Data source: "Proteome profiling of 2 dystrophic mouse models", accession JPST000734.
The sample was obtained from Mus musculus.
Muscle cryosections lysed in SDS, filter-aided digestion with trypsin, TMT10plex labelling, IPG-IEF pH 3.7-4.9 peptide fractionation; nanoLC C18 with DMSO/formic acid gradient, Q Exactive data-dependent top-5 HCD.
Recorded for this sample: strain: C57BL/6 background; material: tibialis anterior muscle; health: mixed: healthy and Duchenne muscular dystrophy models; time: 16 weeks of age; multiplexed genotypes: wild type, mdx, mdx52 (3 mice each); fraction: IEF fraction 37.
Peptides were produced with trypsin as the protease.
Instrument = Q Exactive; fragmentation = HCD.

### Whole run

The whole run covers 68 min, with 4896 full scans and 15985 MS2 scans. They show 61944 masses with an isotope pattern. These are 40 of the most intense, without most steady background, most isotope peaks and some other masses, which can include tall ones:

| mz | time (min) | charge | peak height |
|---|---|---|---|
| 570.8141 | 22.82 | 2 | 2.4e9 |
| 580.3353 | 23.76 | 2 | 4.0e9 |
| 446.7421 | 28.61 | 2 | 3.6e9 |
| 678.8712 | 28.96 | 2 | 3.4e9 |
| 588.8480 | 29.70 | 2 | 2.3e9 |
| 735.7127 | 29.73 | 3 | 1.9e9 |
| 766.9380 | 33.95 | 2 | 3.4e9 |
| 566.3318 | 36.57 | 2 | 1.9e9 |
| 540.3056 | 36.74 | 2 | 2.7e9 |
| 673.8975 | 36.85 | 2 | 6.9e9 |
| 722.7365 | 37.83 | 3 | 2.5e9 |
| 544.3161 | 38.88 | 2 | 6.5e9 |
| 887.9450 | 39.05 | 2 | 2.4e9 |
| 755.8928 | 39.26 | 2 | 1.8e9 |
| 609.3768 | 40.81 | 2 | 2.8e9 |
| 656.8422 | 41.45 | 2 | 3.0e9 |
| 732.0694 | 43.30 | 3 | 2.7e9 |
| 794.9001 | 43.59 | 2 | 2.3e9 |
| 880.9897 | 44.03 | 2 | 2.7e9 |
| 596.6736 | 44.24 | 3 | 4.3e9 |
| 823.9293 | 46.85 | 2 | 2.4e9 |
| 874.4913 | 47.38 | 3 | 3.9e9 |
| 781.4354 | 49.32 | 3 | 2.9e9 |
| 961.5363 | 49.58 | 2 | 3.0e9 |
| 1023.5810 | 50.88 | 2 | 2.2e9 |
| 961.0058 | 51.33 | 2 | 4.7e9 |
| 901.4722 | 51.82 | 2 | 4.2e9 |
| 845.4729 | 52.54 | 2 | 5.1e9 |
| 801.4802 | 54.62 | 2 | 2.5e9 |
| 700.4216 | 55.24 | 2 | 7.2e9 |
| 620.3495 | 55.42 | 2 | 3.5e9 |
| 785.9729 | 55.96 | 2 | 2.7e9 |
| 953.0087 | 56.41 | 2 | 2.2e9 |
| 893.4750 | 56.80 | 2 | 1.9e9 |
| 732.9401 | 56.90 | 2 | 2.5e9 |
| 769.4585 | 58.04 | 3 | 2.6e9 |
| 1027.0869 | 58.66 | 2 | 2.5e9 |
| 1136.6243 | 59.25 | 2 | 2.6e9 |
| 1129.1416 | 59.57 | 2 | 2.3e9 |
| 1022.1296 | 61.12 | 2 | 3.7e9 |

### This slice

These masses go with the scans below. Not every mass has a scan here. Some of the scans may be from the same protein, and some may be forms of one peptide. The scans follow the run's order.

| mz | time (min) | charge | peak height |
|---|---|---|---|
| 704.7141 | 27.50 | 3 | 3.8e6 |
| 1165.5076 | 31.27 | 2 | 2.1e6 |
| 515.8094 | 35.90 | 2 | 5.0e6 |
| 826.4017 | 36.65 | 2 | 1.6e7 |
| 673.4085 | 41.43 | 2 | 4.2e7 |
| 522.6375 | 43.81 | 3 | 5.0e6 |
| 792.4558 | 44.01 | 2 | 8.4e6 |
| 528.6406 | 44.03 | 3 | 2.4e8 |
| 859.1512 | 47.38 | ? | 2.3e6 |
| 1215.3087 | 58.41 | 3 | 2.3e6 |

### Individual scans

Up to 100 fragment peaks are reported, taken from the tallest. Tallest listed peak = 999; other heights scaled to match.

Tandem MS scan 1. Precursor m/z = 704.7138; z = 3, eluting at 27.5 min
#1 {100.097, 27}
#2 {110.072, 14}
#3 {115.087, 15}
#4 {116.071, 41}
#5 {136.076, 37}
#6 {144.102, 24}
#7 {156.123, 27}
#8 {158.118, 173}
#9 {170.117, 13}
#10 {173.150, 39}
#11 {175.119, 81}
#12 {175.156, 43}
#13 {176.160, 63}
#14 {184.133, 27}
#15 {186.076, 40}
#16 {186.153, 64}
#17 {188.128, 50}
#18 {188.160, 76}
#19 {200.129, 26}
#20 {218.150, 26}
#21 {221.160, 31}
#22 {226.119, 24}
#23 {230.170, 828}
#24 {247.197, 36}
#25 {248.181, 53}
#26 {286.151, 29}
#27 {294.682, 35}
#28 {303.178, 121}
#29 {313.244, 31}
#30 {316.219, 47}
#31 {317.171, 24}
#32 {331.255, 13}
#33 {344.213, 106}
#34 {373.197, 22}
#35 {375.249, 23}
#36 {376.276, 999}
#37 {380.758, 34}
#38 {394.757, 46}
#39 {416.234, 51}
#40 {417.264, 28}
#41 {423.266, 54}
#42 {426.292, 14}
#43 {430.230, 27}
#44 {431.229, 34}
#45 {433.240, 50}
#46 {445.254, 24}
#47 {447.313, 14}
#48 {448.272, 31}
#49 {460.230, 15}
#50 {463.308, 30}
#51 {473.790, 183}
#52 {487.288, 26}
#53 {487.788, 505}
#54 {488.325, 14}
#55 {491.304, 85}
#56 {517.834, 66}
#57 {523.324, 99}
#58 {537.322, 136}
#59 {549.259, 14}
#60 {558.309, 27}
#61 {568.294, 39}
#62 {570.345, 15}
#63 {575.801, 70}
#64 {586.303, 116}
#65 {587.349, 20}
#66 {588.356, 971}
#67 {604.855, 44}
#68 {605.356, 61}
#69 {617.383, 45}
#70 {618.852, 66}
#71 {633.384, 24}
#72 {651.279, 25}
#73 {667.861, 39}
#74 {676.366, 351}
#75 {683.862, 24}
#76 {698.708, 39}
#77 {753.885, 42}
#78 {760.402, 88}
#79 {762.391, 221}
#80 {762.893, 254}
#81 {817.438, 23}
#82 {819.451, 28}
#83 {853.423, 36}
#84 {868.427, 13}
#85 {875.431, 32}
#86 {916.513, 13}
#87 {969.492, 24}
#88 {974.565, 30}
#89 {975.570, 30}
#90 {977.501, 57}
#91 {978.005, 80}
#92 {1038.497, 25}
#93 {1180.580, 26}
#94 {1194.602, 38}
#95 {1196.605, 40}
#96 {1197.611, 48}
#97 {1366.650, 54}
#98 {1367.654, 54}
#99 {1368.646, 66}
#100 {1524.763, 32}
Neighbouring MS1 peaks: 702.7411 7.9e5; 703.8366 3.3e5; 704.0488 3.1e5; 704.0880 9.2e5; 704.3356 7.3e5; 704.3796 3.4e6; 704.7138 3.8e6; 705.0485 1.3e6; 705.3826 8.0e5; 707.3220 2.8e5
Fragment ions: y1 (376.276), y3 (588.356), whole tag (230.170), b5++ (487.788), b8++ (676.366), b10++ M+1 (762.893), b10++ (762.391), b6++ (537.322), b1 (344.213), y5 (760.402), y2 (491.304), b7++ (618.852), b4++ (423.266), a1 (316.219), b3++ (394.757), b10-NH3++ (753.885), p-NH3+++ (698.708), Imm-Y (136.076), y3++ (294.682), y6 (875.431), b5 M+1 (975.570), b5 (974.565), y7 (1038.497), y3-H2O (570.345), b12++ (868.427)
Possible sequences: {"(tmt)-NSK(tmt)GEVYDGDPDK(tmt) via the M+1 peak": "high"}
From: Mitochondrial import inner membrane translocase subunit TIM44 (Timm44, O35857)

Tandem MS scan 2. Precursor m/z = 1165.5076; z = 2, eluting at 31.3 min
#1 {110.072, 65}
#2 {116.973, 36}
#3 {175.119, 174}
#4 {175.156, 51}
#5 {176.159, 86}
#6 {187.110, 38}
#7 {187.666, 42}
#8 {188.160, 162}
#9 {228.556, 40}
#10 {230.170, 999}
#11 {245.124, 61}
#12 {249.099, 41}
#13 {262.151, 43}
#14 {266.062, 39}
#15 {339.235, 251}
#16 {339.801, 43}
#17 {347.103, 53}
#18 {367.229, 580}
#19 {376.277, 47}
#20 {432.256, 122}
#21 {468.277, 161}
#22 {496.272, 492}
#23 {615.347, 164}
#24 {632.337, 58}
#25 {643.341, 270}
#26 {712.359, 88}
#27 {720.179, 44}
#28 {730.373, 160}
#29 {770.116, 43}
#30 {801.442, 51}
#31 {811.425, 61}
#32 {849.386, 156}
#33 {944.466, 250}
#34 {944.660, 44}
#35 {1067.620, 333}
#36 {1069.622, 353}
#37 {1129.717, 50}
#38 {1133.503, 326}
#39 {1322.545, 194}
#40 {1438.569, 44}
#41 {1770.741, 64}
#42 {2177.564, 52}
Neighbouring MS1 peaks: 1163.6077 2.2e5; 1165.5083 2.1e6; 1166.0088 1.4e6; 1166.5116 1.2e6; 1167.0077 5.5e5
Fragment ions: whole tag (230.170), b1 (367.229), b2 (496.272), p-CH4SO++ (1133.503), b3 (643.341), a1 (339.235), b6 (944.466), y12-CH4SO (1322.545), y1 (175.119), a3 (615.347), a2 (468.277), b4 (730.373), y8 (849.386), y4 (432.256), b4-H2O (712.359), Imm-H (110.072), y16-CH4SO (1770.741), b5-H2O (811.425), y2-NH3 (245.124), y6 (632.337), int(C(cam)EG) (347.103), y2 (262.151)
Possible sequences: {"(tmt)-HEFSVDM(ox)TC(cam)EGC(cam)AEAVSR": "high"}
From: Copper transport protein ATOX1 (Atox1, O08997)

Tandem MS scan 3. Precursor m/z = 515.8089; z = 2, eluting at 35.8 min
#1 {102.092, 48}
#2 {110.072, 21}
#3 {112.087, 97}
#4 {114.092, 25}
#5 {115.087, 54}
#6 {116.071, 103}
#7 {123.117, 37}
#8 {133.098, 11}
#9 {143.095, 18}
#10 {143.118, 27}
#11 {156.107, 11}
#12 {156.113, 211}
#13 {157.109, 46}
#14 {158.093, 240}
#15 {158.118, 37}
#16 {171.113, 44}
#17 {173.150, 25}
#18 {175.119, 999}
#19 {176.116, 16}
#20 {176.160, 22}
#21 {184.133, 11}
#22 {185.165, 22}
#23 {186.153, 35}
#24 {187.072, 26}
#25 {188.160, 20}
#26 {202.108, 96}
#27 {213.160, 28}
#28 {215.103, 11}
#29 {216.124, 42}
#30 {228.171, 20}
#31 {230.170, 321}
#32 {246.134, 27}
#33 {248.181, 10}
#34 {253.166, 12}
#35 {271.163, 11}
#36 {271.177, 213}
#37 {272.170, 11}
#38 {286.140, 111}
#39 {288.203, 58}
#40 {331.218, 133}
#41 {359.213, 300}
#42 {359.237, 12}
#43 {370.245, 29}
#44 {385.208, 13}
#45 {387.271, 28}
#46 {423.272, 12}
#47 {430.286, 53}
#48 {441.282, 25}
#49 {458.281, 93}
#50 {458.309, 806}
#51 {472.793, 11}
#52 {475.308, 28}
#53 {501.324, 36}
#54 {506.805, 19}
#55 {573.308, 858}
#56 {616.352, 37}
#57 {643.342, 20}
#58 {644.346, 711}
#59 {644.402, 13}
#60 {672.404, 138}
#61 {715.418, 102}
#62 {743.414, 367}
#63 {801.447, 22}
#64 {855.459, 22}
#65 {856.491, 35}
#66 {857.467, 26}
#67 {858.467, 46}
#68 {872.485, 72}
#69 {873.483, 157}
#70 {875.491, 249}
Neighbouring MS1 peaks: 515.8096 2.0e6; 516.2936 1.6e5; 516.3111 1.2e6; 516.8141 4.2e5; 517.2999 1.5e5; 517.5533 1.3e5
Fragment ions: y1 (175.119), b3 (573.308), y4 (458.309), b4 (644.346), b5 (743.414), whole tag (230.170), b1 (359.213), y1-NH3 (158.093), y2-NH3 (271.177), y6 (672.404), a1 (331.218), int(VDA) (286.140), a5 (715.418), Imm-R-NH3 (112.087), b2 (458.281), y2 (288.203), a2 (430.286), y1-H2O (157.109), int(AV) (171.113), a4 (616.352), b6 (856.491), y3-NH3 (370.245), int(VL) (213.160), y3 (387.271), int(AV-CO) (143.118), int(DA) (187.072), y4-NH3 (441.282), int(VL-CO) (185.165), p-H2O++ (506.805), int(VDAV) (385.208), int(VD) (215.103)
Possible sequences: {"(tmt)-EVDAVLR": "high"}
From: Carboxymethylenebutenolidase homolog (Cmbl, Q8R1G2)

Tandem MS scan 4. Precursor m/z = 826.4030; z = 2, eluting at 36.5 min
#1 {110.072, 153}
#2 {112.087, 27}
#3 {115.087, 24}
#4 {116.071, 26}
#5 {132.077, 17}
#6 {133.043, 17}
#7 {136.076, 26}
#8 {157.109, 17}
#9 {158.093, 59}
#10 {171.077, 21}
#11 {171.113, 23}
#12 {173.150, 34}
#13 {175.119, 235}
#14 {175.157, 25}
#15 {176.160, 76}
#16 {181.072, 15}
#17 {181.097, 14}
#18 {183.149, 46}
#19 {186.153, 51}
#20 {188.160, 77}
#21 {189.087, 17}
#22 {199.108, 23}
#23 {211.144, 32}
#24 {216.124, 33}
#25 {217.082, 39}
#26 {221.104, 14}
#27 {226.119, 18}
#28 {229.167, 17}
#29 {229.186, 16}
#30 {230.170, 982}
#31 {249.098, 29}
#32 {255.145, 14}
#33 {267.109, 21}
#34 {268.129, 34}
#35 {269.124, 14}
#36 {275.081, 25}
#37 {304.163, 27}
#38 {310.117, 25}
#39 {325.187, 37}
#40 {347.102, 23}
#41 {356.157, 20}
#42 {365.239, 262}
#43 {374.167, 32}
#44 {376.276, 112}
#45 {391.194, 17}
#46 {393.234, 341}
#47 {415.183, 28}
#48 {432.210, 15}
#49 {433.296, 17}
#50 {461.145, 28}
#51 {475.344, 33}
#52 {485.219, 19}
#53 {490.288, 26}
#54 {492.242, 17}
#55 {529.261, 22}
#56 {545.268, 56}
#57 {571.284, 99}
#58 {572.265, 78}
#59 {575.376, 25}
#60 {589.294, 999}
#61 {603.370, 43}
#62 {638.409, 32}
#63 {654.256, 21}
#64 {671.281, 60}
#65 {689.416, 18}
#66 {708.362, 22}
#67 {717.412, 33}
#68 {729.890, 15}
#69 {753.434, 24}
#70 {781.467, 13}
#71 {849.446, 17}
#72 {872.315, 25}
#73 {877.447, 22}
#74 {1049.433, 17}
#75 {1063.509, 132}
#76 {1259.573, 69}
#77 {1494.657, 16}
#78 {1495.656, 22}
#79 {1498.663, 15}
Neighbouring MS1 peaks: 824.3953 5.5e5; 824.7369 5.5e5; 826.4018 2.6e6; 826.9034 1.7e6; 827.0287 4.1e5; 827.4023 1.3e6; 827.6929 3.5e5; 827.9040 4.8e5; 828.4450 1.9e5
Fragment ions: y5 (589.294), whole tag (230.170), b1 (393.234), a1 (365.239), y1 (175.119), b7 (1063.509), y5-H2O (571.284), y5-NH3 (572.265), y11 (1259.573), int(PLNC(cam)AD) (671.281), y1-NH3 (158.093), int(PL-CO) (183.149), b3 (603.370), int(SE) (217.082), int(PLN) (325.187), b4 (717.412), y3-NH3 (374.167), int(PL) (211.144), int(PTSE) (415.183), int(NC(cam)AD) (461.145), y2 (304.163), Imm-R-NH3 (112.087), Imm-Y (136.076), b2 (490.288), int(NC(cam)) (275.081), a3 (575.376), int(C(cam)AD) (347.102), int(PT) (199.108), int(PT-CO) (171.113), b5 (877.447), int(TS-H2O) (171.077), int(PLNC(cam)) (485.219), a4 (689.416), y9 (1049.433), y3 (391.194), a5 (849.446), y1-H2O (157.109), int(TS) (189.087), Imm-C(cam) (133.043), y4 (492.242), int(PT-H2O) (181.097)
Possible sequences: {"(tmt)-YPLNC(cam)ADPTSER": "high"}
From: Tyrosine-protein phosphatase non-receptor type 11 (Ptpn11, P35235)

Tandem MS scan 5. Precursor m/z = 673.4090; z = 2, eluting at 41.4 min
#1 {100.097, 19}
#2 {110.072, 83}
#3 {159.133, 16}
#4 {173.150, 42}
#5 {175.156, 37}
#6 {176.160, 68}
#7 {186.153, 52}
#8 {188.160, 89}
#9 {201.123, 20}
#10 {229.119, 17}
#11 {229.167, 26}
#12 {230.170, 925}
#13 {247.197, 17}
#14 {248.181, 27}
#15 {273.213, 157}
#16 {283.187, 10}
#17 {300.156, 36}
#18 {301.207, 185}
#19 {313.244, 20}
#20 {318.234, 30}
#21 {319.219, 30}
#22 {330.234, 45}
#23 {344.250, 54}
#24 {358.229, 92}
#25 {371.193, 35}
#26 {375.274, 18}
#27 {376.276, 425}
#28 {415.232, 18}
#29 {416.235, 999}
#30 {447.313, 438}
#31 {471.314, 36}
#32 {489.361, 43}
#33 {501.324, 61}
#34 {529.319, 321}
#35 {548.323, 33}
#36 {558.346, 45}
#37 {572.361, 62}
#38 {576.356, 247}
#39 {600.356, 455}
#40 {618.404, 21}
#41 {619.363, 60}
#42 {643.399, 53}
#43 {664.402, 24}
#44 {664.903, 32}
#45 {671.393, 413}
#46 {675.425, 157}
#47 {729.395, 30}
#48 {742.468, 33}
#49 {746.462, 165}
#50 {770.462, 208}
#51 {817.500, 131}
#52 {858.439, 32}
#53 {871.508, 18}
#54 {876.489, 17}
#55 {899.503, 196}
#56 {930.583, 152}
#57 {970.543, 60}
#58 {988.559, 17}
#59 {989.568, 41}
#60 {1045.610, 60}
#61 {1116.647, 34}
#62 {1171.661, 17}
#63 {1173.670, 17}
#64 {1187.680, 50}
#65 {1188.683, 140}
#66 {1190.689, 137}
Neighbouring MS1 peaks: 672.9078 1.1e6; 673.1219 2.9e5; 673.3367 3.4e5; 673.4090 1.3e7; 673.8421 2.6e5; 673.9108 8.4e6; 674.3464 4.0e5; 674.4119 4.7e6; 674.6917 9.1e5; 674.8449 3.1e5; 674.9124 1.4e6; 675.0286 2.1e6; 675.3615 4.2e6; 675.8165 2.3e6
Fragment ions: b2 (416.235), whole tag (230.170), b4 (600.356), y2 (447.313), y1 (376.276), b5 (671.393), b3 (529.319), y3 (576.356), b6 (770.462), b7 (899.503), b1 (301.207), y5 (746.462), y4 (675.425), a1 (273.213), y7 (930.583), y6 (817.500), a4 (572.361), a3 (501.324), y8 (1045.610), b8 (970.543), a5 (643.399), y3-H2O (558.346), int(DLA) (300.156), int(DLAA) (371.193), a6 (742.468), p-H2O++ M+1 (664.903), p-H2O++ (664.402), int(DL-CO) (201.123), a7 (871.508), int(DL) (229.119)
Possible sequences: {"(tmt)-ADLAAVEAK(tmt)": "high"}
From: Cytoplasmic dynein 1 heavy chain 1 (Dync1h1, Q9JHU4)
Likely interfering peptide: (tmt)-QLEEEIK(tmt), 2+, precursor 673.90. Ions: b2 (471.314), y2 (489.361), y3 (618.404), b4 (729.395), b5 (858.439), y5 (876.489), y6 (989.568)

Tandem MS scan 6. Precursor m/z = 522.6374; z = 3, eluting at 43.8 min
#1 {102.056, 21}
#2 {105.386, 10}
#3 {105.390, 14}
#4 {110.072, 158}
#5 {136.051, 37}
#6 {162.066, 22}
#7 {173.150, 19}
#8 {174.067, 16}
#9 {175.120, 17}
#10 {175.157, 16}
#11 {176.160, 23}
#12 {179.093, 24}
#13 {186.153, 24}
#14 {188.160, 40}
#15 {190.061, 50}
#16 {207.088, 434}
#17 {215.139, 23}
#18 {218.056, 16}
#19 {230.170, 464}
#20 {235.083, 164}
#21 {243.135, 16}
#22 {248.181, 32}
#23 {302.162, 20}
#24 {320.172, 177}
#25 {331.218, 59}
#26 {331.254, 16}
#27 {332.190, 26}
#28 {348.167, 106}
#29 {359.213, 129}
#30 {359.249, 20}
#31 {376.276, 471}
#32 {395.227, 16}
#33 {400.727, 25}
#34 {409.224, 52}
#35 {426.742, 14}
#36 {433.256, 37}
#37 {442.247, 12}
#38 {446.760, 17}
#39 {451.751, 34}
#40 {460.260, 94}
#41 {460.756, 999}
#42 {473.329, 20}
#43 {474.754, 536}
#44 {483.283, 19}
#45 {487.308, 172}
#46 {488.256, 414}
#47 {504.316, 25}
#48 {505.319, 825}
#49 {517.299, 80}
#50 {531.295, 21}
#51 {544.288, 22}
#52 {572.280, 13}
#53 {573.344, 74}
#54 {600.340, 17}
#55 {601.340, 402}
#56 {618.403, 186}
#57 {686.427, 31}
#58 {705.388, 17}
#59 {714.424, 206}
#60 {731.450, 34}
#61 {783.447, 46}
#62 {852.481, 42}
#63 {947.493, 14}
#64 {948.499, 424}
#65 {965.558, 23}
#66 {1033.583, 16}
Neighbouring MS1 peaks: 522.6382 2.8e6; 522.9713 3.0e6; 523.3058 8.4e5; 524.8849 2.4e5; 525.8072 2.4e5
Fragment ions: y2 (505.319), b6++ (474.754), y1 (376.276), whole tag (230.170), int(D(-h2o)H-CO) (207.088), b6 (948.499), b2 (488.256), b3 (601.340), b4 (714.424), y3 (618.403), y2-H2O (487.308), int(D(-h2o)H) (235.083), Imm-H (110.072), b1 (359.213), int(LD(-h2o)H) (348.167), a2 (460.260), a3 (573.344), a1 (331.218), p++ (783.447), y5 (852.481), a4 (686.427), y6 (965.558), int(EL-CO) (215.139), Imm-E (102.056), b7++ (531.295), y1-NH3 (359.249), y6++ (483.283), int(EL) (243.135), y5++ (426.742)
Possible sequences: {"(tmt)-EELLD(-h2o)HLEK(tmt)": "fairly high"}
From: Tropomodulin-1 (Tmod1, P49813)

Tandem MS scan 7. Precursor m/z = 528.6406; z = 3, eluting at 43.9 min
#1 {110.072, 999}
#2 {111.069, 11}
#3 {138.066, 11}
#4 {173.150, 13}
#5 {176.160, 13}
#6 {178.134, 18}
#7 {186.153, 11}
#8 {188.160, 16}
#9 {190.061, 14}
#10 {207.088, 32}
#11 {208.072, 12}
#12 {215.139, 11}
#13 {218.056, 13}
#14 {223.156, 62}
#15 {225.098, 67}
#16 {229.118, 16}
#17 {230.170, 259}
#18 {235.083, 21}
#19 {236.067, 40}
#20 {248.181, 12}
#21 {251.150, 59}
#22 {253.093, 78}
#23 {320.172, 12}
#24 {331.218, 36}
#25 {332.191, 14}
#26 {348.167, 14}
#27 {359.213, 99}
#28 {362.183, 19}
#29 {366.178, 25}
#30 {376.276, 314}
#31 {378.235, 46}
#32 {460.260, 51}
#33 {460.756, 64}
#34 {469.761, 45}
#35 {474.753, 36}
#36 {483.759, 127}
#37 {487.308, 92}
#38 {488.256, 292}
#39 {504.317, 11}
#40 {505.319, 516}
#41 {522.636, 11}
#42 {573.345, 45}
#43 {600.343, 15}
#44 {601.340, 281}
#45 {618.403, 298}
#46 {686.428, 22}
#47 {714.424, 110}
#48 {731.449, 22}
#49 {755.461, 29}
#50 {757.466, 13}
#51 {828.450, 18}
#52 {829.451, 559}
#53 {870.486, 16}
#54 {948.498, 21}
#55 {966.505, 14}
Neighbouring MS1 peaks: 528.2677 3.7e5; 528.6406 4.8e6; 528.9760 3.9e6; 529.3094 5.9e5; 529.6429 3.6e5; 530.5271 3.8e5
Compared with scan 6, this peptide measures about 18.01 Da heavier. The peaks in common include that scan's b1, b2, b3, b4, y1, y2 and y3. Shifted by that mass, divided by the ion's charge: scan 6's b6 to 966.505, b6++ to 483.759, y5 to 870.486.
Fragment ions: Imm-H (110.072), b5 (829.451), y2 (505.319), y1 (376.276), y3 (618.403), b2 (488.256), b3 (601.340), whole tag (230.170), b6++ (483.759), b4 (714.424), b1 (359.213), y2-H2O (487.308), int(DH) (253.093), int(DH-CO) (225.098), int(HL-CO) (223.156), int(HL) (251.150), a2 (460.260), y4++ (378.235), a3 (573.345), b6-H2O++ (474.753), a1 (331.218), y4 (755.461), int(LDH) (366.178), a4 (686.428), b6-H2O (948.498), y5 (870.486), int(LD) (229.118), b6 (966.505), p-H2O+++ (522.636)
Possible sequences: {"(tmt)-EELLDHLEK(tmt)": "high"}
From: Tropomodulin-1 (Tmod1, P49813)

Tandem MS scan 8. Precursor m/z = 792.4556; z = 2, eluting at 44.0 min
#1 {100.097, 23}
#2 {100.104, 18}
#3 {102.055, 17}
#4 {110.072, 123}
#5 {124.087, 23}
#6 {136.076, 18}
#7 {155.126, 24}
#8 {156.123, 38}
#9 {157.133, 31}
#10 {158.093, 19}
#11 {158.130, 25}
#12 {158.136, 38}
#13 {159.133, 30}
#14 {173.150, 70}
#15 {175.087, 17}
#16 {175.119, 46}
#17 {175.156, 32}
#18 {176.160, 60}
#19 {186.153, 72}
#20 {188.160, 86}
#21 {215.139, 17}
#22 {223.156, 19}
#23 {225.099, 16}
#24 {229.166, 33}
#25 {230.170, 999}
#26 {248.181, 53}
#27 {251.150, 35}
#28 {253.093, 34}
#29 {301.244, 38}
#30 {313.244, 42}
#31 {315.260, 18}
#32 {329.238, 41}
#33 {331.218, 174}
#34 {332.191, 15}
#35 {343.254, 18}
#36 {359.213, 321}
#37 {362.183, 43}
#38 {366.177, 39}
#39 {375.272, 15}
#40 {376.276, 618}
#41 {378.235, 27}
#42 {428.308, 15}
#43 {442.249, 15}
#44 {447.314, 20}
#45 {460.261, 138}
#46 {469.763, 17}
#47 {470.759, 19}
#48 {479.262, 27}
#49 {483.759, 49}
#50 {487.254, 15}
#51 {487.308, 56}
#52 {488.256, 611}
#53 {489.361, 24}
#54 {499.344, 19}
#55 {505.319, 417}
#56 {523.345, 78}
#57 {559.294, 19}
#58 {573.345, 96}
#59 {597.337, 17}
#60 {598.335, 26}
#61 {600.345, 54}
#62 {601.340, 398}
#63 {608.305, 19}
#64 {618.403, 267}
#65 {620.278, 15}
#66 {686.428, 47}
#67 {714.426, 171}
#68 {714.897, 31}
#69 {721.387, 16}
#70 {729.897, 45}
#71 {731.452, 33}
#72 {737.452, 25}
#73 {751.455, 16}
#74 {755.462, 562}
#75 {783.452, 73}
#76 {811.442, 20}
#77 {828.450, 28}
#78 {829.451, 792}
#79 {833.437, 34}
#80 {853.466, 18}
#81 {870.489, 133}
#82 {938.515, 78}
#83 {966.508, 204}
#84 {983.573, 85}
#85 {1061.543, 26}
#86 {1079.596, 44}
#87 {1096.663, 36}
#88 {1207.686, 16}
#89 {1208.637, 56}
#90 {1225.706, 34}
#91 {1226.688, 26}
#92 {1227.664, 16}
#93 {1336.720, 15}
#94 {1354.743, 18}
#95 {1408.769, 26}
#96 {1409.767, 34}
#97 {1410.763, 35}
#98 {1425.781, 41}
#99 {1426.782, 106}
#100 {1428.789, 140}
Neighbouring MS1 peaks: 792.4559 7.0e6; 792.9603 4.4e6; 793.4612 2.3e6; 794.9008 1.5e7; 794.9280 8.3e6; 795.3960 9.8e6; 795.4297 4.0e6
Same neutral mass as scan 7, in a different charge state and at about the same time. The peaks in common include that scan's b6, b6++, y1, y2, y3, y4, y4++ and y5.
Fragment ions: whole tag (230.170), b5 (829.451), y1 (376.276), b2 (488.256), y4 (755.462), y2 (505.319), b3 (601.340), b1 (359.213), y3 (618.403), b6 (966.508), a1 (331.218), b4 (714.426), a2 (460.261), y5 (870.489), Imm-H (110.072), a3 (573.345), y6 (983.573), a6 (938.515), p-H2O++ (783.452), y2-H2O (487.308), b8 (1208.637), b6++ (483.759), a4 (686.428), b7 (1079.596), int(LDH) (366.177), y7 (1096.663), int(HL) (251.150), y8 (1225.706), int(DH) (253.093), int(LLDH) (479.262), y4++ (378.235), y4-H2O (737.452), b5-H2O (811.442), int(HL-CO) (223.156), y5-NH3 (853.466), Imm-E (102.055), y8-H2O (1207.686), int(DH-CO) (225.099)
Possible sequences: {"(tmt)-EELLDHLEK(tmt)": "high"}
From: Tropomodulin-1 (Tmod1, P49813)

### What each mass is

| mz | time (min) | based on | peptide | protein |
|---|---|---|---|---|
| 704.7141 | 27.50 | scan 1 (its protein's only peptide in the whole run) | (tmt)-NSK(tmt)GEVYDGDPDK(tmt) via the M+1 peak | Timm44 (rests on one peptide) |
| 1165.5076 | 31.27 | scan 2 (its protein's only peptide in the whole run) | (tmt)-HEFSVDM(ox)TC(cam)EGC(cam)AEAVSR | Atox1 (rests on one peptide) |
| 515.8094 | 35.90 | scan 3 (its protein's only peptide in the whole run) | (tmt)-EVDAVLR | Cmbl (rests on one peptide) |
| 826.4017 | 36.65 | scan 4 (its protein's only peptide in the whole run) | (tmt)-YPLNC(cam)ADPTSER | Ptpn11 (rests on one peptide) |
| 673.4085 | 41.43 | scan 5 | (tmt)-ADLAAVEAK(tmt) | Dync1h1 |
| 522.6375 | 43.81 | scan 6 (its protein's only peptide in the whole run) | (tmt)-EELLD(-h2o)HLEK(tmt) | Tmod1 (rests on one peptide) |
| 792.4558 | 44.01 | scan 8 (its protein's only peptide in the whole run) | (tmt)-EELLDHLEK(tmt) | Tmod1 (rests on one peptide) |
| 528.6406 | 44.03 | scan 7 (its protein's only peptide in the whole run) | (tmt)-EELLDHLEK(tmt) | Tmod1 (rests on one peptide) |
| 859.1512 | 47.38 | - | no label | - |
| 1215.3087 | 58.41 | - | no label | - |